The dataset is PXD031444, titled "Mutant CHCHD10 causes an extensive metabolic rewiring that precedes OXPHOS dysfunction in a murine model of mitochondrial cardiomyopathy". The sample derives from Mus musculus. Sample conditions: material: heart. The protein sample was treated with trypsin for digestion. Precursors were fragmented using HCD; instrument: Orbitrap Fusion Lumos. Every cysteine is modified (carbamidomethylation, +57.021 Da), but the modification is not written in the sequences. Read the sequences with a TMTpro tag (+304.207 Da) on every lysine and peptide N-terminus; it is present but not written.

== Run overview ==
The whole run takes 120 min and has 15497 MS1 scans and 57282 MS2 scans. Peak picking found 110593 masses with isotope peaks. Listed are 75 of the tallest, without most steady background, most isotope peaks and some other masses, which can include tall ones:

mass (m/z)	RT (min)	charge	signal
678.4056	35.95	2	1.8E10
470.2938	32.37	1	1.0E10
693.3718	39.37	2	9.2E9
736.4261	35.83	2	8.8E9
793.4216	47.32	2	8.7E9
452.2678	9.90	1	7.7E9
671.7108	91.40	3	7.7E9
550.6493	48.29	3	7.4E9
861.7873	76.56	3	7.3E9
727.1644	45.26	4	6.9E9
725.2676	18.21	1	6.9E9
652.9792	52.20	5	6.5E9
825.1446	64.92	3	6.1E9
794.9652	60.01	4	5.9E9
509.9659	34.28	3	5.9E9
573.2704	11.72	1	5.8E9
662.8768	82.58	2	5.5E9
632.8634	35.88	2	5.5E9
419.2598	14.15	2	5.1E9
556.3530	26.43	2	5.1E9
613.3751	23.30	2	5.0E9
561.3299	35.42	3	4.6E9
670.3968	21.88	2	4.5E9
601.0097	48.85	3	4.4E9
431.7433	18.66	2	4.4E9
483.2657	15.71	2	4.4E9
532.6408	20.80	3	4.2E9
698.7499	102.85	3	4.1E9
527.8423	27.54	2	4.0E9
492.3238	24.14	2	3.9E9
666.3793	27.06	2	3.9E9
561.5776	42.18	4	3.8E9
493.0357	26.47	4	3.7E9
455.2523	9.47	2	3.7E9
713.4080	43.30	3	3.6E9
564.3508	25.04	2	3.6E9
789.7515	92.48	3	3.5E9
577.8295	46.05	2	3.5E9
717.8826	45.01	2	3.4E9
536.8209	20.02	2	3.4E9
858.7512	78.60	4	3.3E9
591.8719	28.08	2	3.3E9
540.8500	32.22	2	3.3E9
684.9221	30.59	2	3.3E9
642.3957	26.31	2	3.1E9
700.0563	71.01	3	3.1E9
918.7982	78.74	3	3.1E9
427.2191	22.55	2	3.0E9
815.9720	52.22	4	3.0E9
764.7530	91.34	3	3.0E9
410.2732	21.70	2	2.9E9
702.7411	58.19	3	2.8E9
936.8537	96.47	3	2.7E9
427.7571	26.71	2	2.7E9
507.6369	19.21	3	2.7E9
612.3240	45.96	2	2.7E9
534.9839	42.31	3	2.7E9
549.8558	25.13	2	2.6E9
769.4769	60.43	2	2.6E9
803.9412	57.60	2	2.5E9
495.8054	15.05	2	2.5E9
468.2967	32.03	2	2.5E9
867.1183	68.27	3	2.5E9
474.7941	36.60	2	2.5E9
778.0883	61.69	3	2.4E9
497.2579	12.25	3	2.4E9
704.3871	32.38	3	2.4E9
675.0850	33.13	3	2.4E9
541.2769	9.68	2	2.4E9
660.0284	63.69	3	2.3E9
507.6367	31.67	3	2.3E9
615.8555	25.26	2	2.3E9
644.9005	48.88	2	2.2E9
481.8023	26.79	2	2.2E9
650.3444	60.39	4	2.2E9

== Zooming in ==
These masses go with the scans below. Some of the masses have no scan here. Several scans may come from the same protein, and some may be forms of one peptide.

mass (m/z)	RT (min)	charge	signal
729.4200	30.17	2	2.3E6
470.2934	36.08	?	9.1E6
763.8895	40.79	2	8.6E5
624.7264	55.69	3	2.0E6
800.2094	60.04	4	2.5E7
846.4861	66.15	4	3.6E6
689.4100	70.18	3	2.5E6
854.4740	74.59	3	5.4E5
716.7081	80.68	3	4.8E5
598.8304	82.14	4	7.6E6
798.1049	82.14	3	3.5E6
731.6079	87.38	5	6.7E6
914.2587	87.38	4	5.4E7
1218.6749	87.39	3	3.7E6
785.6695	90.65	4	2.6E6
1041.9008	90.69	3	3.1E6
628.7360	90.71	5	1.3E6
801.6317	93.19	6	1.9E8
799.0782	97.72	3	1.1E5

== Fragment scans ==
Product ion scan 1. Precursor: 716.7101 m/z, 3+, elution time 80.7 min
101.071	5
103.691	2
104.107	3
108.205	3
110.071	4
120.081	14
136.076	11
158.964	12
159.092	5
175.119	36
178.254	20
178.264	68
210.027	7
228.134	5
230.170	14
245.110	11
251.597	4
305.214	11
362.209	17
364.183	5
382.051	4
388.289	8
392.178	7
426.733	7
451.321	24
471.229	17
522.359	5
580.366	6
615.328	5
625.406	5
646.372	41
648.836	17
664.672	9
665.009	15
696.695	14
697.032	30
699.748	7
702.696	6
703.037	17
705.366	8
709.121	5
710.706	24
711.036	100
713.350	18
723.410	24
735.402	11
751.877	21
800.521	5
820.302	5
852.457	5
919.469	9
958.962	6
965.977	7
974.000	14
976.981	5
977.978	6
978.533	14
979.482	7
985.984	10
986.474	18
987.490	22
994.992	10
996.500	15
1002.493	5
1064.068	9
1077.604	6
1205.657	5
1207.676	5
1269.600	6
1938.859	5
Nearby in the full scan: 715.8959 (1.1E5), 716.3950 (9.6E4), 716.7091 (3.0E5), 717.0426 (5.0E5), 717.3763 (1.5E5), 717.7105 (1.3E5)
Proposed sequence: no peptide assigned

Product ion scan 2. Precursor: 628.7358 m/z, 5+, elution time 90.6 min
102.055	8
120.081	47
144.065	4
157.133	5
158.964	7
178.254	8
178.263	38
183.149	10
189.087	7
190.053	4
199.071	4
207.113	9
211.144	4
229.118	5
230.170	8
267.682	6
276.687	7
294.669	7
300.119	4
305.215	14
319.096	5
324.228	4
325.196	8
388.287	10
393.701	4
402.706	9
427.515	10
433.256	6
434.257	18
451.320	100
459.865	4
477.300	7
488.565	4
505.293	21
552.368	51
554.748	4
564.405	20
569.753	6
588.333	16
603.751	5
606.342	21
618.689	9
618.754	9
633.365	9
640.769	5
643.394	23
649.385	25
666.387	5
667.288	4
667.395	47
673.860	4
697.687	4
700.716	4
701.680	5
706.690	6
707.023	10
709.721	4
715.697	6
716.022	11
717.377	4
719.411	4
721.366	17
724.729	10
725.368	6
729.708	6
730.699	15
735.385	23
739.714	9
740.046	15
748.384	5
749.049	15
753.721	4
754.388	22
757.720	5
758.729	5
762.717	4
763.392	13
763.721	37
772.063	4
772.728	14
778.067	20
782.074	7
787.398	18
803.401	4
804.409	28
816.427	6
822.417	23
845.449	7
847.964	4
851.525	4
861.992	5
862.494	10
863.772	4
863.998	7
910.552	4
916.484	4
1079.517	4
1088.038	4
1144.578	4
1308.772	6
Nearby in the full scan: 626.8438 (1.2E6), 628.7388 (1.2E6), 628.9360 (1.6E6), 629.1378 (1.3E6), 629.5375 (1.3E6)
Proposed sequence: EATESFASDPILYRPVAVALDTK with a calcium ion in place of two protons (+37.947 Da); the site is not settled
Match confidence: low
Source protein: Pyruvate kinase PKM (Pkm, P52480), if the peptide is right
Ions assigned:
451.32 → y1
552.37 → y2
276.69 → y2^2
667.40 → y3
700.72 → y16^3
845.45 → y20^3
434.26 → b1
505.29 → b2
606.34 → b3
735.39 → b4
822.42 → b5
267.68 → y2-H2O^2
649.39 → y3-H2O
325.20 → y3-H2O^2
588.33 → b3-H2O
717.38 → b4-H2O
804.41 → b5-H2O
477.30 → a2
183.15 → int(PI-CO)
211.14 → int(PI)
229.12 → int(LD)
324.23 → int(PIL)
433.26 → int(LYR)
643.39 → int(PILYR)
102.06 → imm E
120.08 → imm F
305.22 → cleaved tag

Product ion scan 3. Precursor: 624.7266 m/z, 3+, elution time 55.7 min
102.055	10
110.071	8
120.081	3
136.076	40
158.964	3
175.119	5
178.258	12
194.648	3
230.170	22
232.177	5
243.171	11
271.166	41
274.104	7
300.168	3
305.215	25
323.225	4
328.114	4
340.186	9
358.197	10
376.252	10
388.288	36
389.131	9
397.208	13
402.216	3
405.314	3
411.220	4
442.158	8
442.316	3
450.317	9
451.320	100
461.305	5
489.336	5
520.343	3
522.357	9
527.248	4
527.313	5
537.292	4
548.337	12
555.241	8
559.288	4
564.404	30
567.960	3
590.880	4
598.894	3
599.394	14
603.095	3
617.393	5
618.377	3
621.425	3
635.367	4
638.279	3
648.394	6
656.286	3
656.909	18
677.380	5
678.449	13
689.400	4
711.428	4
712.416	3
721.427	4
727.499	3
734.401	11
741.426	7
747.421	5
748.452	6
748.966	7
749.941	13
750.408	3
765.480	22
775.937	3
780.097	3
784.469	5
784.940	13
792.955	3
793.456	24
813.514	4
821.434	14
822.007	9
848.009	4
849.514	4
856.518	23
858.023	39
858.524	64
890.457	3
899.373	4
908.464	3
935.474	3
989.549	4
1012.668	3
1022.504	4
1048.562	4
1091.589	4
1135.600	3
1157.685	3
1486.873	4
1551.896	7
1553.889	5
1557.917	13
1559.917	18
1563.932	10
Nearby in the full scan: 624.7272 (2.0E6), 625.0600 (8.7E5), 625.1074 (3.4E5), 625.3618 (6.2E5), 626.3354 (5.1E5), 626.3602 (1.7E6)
Proposed sequence: ALEELEKK
Match confidence: fairly high
Source protein: Component of Sp100-rs (Csprs, Q99388) (or a close relative)
Ions assigned:
451.32 → y1
442.32 → y2^2
1012.67 → y3
748.97 → y7^2
376.25 → b1
489.34 → b2
618.38 → b3
747.42 → b4
989.55 → b6
711.43 → b7^2
102.06 → imm E
305.22 → cleaved tag

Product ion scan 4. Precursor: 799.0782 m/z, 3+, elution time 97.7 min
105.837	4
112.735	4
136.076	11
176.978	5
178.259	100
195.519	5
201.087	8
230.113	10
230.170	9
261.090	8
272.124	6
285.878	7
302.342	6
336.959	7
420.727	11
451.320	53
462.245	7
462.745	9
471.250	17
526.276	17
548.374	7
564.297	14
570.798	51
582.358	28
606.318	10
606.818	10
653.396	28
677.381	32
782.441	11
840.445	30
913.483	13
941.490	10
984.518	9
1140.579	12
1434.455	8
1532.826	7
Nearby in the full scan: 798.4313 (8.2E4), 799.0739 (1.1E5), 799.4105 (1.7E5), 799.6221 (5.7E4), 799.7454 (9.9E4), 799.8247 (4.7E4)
Proposed sequence: SGDLYTQAAEAAMEAMK
Match confidence: high
Source protein: Eukaryotic elongation factor 2 kinase (Eef2k, O08796)
Ions assigned:
451.32 → y1
582.36 → y2
653.40 → y3
782.44 → y4
913.48 → y5
984.52 → y6
564.30 → b3
677.38 → b4
840.45 → b5
941.49 → b6
1140.58 → b8
201.09 → int(AE)
230.11 → int(TQ)
261.09 → int(ME)
272.12 → int(AAE)
136.08 → imm Y

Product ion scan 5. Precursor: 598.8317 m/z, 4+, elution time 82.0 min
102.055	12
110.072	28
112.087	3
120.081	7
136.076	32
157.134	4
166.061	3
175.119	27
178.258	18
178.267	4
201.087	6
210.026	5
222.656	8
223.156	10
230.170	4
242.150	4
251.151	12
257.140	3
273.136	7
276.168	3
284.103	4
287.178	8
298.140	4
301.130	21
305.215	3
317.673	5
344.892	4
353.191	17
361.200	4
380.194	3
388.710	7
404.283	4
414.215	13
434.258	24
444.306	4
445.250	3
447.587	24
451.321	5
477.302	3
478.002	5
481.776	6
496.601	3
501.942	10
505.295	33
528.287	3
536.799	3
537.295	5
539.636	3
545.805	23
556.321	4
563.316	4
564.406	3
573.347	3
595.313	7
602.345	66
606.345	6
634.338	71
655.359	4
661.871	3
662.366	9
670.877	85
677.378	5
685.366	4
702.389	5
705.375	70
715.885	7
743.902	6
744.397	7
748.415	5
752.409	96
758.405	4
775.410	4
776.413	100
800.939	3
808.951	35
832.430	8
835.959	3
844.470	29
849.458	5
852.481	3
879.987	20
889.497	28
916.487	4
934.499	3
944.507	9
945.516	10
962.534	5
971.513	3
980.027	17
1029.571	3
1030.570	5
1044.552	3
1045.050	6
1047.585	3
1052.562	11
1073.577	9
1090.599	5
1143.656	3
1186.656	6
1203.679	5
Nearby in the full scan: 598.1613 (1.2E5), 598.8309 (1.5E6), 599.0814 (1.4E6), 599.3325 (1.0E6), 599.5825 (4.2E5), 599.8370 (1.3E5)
Proposed sequence: EAEAAIYHLQLFEELRR
Match confidence: high
Source protein: Pyruvate kinase PKM (Pkm, P52480)
Ions assigned:
175.12 → y1
444.31 → y3
222.66 → y3^2
573.35 → y4
287.18 → y4^2
702.39 → y5
849.46 → y6
481.78 → y7^2
1090.60 → y8
545.81 → y8^2
1203.68 → y9
602.35 → y9^2
670.88 → y10^2
447.59 → y10^3
752.41 → y11^2
501.94 → y11^3
808.95 → y12^2
539.64 → y12^3
844.47 → y13^2
563.32 → y13^3
879.99 → y14^2
944.51 → y15^2
980.03 → y16^2
434.26 → b1
505.30 → b2
634.34 → b3
705.38 → b4
776.41 → b5
889.50 → b6
1052.56 → b7
595.31 → b8^2
715.89 → b10^2
556.32 → y4-NH3
685.37 → y5-NH3
832.43 → y6-NH3
945.52 → y7-NH3
1073.58 → y8-NH3
536.80 → y8-H2O^2
537.30 → y8-NH3^2
1186.66 → y9-NH3
661.87 → y10-H2O^2
662.37 → y10-NH3^2
743.90 → y11-NH3^2
835.96 → y13-NH3^2
971.51 → y16-NH3^2
758.41 → b5-H2O
477.30 → a2
606.35 → a3
677.38 → a4
748.42 → a5
201.09 → int(AE)
223.16 → int(HL-CO)
242.15 → int(LQ)
251.15 → int(HL)
273.14 → int(YH-CO)
301.13 → int(YH)
414.22 → int(IYH)
102.06 → imm E
110.07 → imm H
112.09 → imm R-NH3
120.08 → imm F
136.08 → imm Y
305.22 → cleaved tag
744.40 → y11-NH3^2 iso1

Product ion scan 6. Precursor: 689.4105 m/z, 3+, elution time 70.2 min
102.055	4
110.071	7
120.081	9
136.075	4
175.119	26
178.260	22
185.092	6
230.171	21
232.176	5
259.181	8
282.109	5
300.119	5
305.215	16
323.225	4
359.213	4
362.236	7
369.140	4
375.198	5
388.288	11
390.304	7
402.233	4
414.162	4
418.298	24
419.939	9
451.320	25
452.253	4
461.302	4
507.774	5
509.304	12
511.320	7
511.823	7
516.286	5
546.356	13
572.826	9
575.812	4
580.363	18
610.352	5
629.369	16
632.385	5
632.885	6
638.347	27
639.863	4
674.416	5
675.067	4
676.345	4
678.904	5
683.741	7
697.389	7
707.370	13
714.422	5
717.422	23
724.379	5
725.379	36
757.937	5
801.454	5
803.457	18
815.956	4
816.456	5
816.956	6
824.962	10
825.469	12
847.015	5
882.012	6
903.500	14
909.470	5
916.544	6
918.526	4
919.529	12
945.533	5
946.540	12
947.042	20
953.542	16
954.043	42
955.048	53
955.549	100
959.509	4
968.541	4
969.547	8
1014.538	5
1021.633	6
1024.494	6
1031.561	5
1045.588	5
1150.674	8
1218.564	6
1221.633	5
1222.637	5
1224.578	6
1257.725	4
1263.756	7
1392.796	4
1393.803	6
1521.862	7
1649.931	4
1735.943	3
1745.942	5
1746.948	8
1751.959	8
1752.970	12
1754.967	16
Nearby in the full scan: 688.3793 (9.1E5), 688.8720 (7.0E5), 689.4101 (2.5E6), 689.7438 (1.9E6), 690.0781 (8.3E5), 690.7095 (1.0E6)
Proposed sequence: LQQEIETLKAER
Match confidence: high
Source protein: Coiled-coil domain-containing protein 93 (Ccdc93, Q7TQK5)
Ions assigned:
175.12 → y1
375.20 → y3
1021.63 → y6
511.32 → y6^2
1150.67 → y7
1263.76 → y8
632.39 → y8^2
1392.80 → y9
824.96 → y11^2
418.30 → b1
546.36 → b2
674.42 → b3
803.46 → b4
916.54 → b5
1045.59 → b6
815.96 → y11-H2O^2
816.46 → y11-NH3^2
390.30 → a1
102.06 → imm E
305.22 → cleaved tag
511.82 → y6^2 iso1
632.89 → y8^2 iso1
816.96 → y11-NH3^2 iso1
825.47 → y11^2 iso1
1393.80 → y9 iso1

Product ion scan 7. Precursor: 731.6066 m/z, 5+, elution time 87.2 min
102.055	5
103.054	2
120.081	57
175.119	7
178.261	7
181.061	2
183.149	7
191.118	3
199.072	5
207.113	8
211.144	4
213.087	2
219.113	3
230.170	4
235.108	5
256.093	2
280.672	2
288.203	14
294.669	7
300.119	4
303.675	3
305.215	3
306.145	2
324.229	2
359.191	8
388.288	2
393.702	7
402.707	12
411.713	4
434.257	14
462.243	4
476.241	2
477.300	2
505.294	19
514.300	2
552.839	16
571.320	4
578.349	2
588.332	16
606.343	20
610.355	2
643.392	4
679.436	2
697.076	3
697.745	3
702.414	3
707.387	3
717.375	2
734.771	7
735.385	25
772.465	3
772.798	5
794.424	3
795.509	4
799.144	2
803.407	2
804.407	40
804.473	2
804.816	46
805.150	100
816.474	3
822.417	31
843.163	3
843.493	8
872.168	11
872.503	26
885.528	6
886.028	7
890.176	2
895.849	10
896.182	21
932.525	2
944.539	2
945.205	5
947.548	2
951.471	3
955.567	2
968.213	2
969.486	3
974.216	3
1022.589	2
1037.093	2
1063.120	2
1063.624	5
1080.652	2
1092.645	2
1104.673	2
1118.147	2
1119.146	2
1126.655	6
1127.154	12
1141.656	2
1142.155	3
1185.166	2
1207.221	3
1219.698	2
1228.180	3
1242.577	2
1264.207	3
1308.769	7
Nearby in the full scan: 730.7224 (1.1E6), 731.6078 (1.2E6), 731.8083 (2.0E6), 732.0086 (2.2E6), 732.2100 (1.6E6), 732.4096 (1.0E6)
Proposed sequence: EATESFASDPILYRPVAVALDTKGPEIR
Match confidence: high
Source protein: Pyruvate kinase PKM (Pkm, P52480)
Ions assigned:
175.12 → y1
288.20 → y2
514.30 → y4
571.32 → y5
1104.67 → y7
552.84 → y7^2
1219.70 → y8
610.36 → y8^2
702.41 → y10^2
885.53 → y14^2
697.08 → y16^3
734.77 → y17^3
772.47 → y18^3
804.82 → y19^3
843.16 → y20^3
872.17 → y21^3
895.85 → y22^3
434.26 → b1
505.29 → b2
606.34 → b3
735.39 → b4
822.42 → b5
969.49 → b6
1242.58 → b9
1092.65 → y17-H2O^2
588.33 → b3-H2O
717.38 → b4-H2O
804.41 → b5-H2O
951.47 → b6-H2O
477.30 → a2
578.35 → a3
707.39 → a4
794.42 → a5
183.15 → int(PI-CO)
191.12 → int(FA-CO)
207.11 → int(SF-CO)
211.14 → int(PI)
213.09 → int(DP)
219.11 → int(FA)
235.11 → int(SF)
300.12 → int(SDP)
306.15 → int(SFA)
324.23 → int(PIL)
643.39 → int(PILYR)
102.06 → imm E
120.08 → imm F
305.22 → cleaved tag
772.80 → y18^3 iso1
805.15 → y19^3 iso1
843.49 → y20^3 iso1
872.50 → y21^3 iso1
886.03 → y14^2 iso1
896.18 → y22^3 iso1

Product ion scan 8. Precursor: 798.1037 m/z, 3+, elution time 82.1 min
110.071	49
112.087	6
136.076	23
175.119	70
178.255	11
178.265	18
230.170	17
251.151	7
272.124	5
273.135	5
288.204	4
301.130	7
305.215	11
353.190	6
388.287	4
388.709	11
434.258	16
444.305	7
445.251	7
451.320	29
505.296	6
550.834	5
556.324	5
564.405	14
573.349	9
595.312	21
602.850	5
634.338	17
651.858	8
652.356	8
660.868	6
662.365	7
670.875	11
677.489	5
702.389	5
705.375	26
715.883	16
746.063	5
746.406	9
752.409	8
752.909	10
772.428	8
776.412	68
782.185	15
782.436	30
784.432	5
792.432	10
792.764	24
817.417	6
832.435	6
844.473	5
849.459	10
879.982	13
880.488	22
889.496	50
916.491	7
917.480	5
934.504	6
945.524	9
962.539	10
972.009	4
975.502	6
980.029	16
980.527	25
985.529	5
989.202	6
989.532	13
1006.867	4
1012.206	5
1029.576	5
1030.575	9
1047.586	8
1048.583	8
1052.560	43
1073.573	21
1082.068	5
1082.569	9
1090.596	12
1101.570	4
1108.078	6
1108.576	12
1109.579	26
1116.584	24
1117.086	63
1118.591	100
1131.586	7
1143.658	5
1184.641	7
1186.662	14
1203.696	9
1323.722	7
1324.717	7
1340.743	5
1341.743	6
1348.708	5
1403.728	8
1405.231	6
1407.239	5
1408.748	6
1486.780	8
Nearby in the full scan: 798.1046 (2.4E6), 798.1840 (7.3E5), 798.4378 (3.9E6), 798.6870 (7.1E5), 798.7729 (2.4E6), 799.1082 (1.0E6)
The same neutral mass as scan 5, in a different charge state and at about the same time. The peaks in common include that scan's y6, y8, y9, y10^2, y11^2, y13^2, y14^2 and y16^2.
Proposed sequence: EAEAAIYHLQLFEELRR
Match confidence: high
Source protein: Pyruvate kinase PKM (Pkm, P52480)
Ions assigned:
175.12 → y1
444.31 → y3
573.35 → y4
702.39 → y5
849.46 → y6
962.54 → y7
1090.60 → y8
1203.70 → y9
1340.74 → y10
670.88 → y10^2
752.41 → y11^2
844.47 → y13^2
879.98 → y14^2
980.03 → y16^2
434.26 → b1
505.30 → b2
634.34 → b3
705.38 → b4
776.41 → b5
889.50 → b6
1052.56 → b7
595.31 → b8^2
651.86 → b9^2
715.88 → b10^2
772.43 → b11^2
556.32 → y4-NH3
832.44 → y6-NH3
945.52 → y7-NH3
1073.57 → y8-NH3
1186.66 → y9-NH3
1323.72 → y10-NH3
662.37 → y10-NH3^2
1486.78 → y11-NH3
792.43 → prec-NH3^3
251.15 → int(HL)
272.12 → int(AEA)
273.14 → int(YH-CO)
301.13 → int(YH)
110.07 → imm H
112.09 → imm R-NH3
136.08 → imm Y
305.22 → cleaved tag
652.36 → b9^2 iso1
752.91 → y11^2 iso1
792.76 → prec-NH3^3 iso1
880.49 → y14^2 iso1
980.53 → y16^2 iso1
1324.72 → y10-NH3 iso1
1341.74 → y10 iso1

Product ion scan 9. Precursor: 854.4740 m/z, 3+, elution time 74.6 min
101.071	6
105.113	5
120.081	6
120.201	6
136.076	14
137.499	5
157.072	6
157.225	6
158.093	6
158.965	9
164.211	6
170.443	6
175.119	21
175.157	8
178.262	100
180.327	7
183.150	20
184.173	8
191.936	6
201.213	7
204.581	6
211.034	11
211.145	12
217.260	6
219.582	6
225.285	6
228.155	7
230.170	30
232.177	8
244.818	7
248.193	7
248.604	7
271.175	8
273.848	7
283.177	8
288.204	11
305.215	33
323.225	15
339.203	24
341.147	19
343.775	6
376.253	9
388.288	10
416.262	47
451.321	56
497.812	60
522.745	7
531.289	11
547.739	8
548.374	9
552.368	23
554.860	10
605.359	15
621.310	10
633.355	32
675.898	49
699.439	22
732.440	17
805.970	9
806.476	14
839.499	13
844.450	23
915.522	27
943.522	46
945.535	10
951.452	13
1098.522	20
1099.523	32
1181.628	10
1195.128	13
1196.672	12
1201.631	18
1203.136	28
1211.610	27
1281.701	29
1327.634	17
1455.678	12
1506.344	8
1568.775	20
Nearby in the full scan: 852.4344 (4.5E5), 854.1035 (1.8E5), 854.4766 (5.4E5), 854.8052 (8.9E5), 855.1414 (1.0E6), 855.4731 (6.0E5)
Proposed sequence: AKADIQDIFYQEDQIR
Match confidence: fairly high
Source protein: Small ribosomal subunit protein mS23 (Mrps23, Q8VE22)
Ions assigned:
175.12 → y1
288.20 → y2
416.26 → y3
531.29 → y4
951.45 → y7
1098.52 → y8
1211.61 → y9
376.25 → b1
497.81 → b4^2
675.90 → b7^2
732.44 → b8^2
805.97 → b9^2
158.09 → y1-NH3
271.18 → y2-NH3
101.07 → imm Q
120.08 → imm F
136.08 → imm Y
305.22 → cleaved tag
806.48 → b9^2 iso1

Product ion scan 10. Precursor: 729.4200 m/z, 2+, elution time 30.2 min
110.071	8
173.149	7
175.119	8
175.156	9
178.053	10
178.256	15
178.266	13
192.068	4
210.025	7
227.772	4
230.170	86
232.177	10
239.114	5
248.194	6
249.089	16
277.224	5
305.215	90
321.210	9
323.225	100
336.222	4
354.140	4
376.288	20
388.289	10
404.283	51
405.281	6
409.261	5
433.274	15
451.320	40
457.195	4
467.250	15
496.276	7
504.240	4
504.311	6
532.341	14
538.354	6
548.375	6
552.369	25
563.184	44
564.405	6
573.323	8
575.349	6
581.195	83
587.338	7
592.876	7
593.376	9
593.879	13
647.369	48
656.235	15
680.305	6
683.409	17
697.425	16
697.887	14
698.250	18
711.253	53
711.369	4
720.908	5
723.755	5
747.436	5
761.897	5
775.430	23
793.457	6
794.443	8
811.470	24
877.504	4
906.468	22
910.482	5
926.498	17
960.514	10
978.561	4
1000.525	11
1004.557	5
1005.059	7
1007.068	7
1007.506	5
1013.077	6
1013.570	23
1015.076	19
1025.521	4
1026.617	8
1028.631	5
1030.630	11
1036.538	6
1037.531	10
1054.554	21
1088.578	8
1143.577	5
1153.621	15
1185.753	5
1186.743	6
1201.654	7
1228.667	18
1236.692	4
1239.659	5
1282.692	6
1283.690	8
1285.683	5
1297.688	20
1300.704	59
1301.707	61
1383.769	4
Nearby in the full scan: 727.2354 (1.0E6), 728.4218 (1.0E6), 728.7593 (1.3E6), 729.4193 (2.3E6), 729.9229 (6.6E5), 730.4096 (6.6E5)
Proposed sequence: VQDQMTK
Match confidence: high
Source protein: Nuclear pore complex protein Nup54 (Nup54, Q8BTS4)
Ions assigned:
451.32 → y1
552.37 → y2
683.41 → y3
811.47 → y4
926.50 → y5
1054.55 → y6
404.28 → b1
532.34 → b2
647.37 → b3
775.43 → b4
906.47 → b5
1007.51 → b6
793.46 → y4-H2O
794.44 → y4-NH3
1036.54 → y6-H2O
1037.53 → y6-NH3
376.29 → a1
747.44 → a4
720.91 → prec-NH3^2
305.22 → cleaved tag

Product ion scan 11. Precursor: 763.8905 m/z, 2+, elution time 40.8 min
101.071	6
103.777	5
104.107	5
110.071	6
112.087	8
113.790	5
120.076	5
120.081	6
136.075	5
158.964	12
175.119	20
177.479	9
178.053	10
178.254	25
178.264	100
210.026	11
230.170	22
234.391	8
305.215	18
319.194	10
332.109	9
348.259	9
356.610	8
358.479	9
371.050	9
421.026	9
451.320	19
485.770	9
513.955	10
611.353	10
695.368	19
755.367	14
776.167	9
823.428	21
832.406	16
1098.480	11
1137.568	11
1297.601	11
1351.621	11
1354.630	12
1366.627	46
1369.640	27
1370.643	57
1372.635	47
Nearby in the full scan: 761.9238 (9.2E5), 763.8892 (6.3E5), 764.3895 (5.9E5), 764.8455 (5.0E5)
Proposed sequence: NFEQWQSQR
Match confidence: low
Source protein: NEDD4-like E3 ubiquitin-protein ligase WWP1 (Wwp1, Q8BZZ3), if the peptide is right
Ions assigned:
175.12 → y1
832.41 → y6
695.37 → b3
823.43 → b4
1137.57 → b6
755.37 → prec-NH3^2
101.07 → imm Q
112.09 → imm R-NH3
120.08 → imm F
305.22 → cleaved tag

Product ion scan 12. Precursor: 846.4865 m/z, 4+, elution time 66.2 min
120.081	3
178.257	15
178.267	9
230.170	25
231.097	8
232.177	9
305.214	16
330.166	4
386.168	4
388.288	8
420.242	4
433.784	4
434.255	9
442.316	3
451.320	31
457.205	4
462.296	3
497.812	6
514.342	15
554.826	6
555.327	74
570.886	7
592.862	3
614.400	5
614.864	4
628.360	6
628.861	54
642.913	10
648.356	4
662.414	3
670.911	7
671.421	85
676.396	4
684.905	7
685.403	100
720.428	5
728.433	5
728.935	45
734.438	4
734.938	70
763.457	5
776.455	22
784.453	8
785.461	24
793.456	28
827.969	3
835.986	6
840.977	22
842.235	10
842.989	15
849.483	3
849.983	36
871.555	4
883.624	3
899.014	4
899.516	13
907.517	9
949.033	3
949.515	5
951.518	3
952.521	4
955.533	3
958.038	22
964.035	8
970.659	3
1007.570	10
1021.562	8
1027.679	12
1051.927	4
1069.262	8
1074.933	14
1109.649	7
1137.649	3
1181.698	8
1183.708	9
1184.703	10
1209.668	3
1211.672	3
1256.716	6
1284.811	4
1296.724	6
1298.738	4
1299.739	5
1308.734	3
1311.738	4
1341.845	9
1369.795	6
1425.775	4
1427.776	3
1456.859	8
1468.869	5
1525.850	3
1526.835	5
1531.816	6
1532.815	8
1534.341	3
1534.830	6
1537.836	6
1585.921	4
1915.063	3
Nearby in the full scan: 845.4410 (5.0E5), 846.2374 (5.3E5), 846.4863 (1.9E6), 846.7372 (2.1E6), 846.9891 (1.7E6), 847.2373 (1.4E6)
Proposed sequence: EKGADFLVTEVEN(deam)GGSLGSKK
Match confidence: high
Source protein: Pyruvate kinase PKM (Pkm, P52480)
Ions assigned:
451.32 → y1
883.62 → y2
442.32 → y2^2
970.66 → y3
1027.68 → y4
514.34 → y4^2
570.89 → y5^2
614.40 → y6^2
1284.81 → y7
642.91 → y7^2
1341.85 → y8
671.42 → y8^2
1456.86 → y9
728.94 → y9^2
1585.92 → y10
793.46 → y10^2
842.99 → y11^2
907.52 → y12^2
1915.06 → y13
958.04 → y13^2
1007.57 → y14^2
1137.65 → y16^2
434.26 → b1
433.78 → b2^2
462.30 → b3^2
497.81 → b4^2
1109.65 → b5
555.33 → b5^2
1256.72 → b6
628.86 → b6^2
1369.80 → b7
685.40 → b7^2
1468.87 → b8
734.94 → b8^2
785.46 → b9^2
849.98 → b10^2
899.52 → b11^2
964.04 → b12^2
1021.56 → b13^2
662.41 → y8-H2O^2
720.43 → y9-NH3^2
784.45 → y10-H2O^2
949.03 → y13-H2O^2
949.52 → y13-NH3^2
676.40 → b7-H2O^2
776.46 → b9-H2O^2
840.98 → b10-H2O^2
955.53 → b12-NH3^2
842.24 → prec-NH3^4
231.10 → int(TE)
330.17 → int(VTE)
120.08 → imm F
305.21 → cleaved tag

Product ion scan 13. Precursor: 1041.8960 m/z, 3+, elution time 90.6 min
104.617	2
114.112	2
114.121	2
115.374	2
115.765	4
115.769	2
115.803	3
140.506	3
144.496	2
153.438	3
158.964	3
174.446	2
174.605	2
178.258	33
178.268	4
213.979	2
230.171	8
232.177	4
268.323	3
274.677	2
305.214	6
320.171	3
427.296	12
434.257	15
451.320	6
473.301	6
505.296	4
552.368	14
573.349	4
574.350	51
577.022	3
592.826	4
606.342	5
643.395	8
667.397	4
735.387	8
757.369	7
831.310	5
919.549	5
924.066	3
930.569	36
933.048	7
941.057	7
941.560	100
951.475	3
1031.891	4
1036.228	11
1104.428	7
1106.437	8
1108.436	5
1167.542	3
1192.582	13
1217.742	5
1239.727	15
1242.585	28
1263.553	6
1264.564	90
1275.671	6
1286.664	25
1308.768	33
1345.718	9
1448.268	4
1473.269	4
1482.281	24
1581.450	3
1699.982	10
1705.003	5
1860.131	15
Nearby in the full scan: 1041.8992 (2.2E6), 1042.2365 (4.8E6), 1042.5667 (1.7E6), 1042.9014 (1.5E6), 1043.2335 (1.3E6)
Proposed sequence: EATESFASDPILYRPVAVALDTK with a sodium ion in place of a proton (+21.982 Da) (unlocalised)
Match confidence: low
Source protein: Pyruvate kinase PKM (Pkm, P52480), if the peptide is right
Ions assigned:
451.32 → y1
552.37 → y2
667.40 → y3
1217.74 → y9
1860.13 → y14
930.57 → y14^2
1345.72 → y22^2
434.26 → b1
505.30 → b2
606.34 → b3
735.39 → b4
1264.56 → b9
1286.66 → b21^2
951.48 → b6-H2O
1036.23 → prec-NH3^3
643.40 → int(PILYR)
305.21 → cleaved tag

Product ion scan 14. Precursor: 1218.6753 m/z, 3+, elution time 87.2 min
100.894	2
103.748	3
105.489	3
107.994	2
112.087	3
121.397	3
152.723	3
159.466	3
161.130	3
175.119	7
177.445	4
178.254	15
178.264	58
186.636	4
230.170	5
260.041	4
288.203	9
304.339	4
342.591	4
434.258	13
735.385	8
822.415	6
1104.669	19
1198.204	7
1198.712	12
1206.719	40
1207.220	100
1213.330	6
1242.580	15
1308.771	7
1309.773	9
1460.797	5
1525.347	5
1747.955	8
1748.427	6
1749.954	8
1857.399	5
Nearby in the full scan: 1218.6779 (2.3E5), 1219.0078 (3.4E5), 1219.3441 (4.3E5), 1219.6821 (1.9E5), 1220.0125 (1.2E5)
The same neutral mass as scan 7, in a different charge state and at about the same time. Shared peaks include that scan's b1, b4, b5, b9, y1, y2 and y7.
Proposed sequence: EATESFASDPILYRPVAVALDTKGPEIR
Match confidence: fairly high
Source protein: Pyruvate kinase PKM (Pkm, P52480)
Ions assigned:
175.12 → y1
288.20 → y2
1104.67 → y7
1206.72 → y19^2
434.26 → b1
735.39 → b4
822.42 → b5
1242.58 → b9
1198.20 → y19-NH3^2
112.09 → imm R-NH3
1198.71 → y19-NH3^2 iso1
1207.22 → y19^2 iso1

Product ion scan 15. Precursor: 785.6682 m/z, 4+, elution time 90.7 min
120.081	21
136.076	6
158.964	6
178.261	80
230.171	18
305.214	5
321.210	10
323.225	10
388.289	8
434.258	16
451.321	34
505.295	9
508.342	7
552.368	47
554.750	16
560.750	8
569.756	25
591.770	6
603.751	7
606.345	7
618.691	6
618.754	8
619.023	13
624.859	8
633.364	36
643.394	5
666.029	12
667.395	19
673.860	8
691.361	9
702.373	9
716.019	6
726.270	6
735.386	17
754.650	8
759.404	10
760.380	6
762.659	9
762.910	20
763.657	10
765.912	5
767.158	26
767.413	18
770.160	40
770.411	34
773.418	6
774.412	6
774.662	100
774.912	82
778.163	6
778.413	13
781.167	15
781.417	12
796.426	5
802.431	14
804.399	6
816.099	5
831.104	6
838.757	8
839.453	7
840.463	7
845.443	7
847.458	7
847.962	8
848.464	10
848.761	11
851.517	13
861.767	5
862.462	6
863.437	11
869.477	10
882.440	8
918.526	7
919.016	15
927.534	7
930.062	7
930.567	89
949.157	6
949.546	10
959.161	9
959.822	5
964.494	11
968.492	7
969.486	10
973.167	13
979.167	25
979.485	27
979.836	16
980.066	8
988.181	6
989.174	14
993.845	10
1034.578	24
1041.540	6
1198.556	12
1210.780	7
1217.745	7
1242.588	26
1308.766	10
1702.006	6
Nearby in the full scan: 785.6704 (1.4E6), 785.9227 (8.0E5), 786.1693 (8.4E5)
Proposed sequence: none found

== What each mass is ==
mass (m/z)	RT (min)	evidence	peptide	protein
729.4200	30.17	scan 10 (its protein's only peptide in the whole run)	VQDQMTK	Nup54 (rests on one peptide)
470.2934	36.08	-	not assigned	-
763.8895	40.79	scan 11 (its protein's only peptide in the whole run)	NFEQWQSQR (uncertain)	Wwp1, if the peptide is right (rests on one peptide)
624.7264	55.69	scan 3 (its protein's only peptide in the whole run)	ALEELEKK	Csprs (or a close relative) (rests on one peptide)
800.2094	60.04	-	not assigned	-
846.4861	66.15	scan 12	EKGADFLVTEVEN(deam)GGSLGSKK	Pkm
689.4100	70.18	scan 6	LQQEIETLKAER	Ccdc93
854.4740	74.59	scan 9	AKADIQDIFYQEDQIR	Mrps23
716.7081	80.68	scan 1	not assigned	-
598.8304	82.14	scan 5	EAEAAIYHLQLFEELRR	Pkm
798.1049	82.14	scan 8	EAEAAIYHLQLFEELRR	Pkm
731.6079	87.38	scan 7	EATESFASDPILYRPVAVALDTKGPEIR	Pkm
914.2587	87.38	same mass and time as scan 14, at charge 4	EATESFASDPILYRPVAVALDTKGPEIR	Pkm
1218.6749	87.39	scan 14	EATESFASDPILYRPVAVALDTKGPEIR	Pkm
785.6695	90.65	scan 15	not assigned	-
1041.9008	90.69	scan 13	EATESFASDPILYRPVAVALDTK + a sodium ion in place of a proton (+21.982 Da) (site open) (only a guess)	Pkm, if the peptide is right
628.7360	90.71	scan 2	EATESFASDPILYRPVAVALDTK, carrying a calcium ion in place of two protons (+37.947 Da) at an undetermined site (only a guess)	Pkm, if the peptide is right
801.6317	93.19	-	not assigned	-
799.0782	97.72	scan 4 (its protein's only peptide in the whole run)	SGDLYTQAAEAAMEAMK	Eef2k (rests on one peptide)

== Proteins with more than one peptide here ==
- Scans 5, 7, 8, 12 and 14: 3 peptides of Pyruvate kinase PKM (Pkm, P52480). These scans cover residues 93-120, 187-207 and 384-400 of its 531 residues. Scans 2 and 13 may belong here too.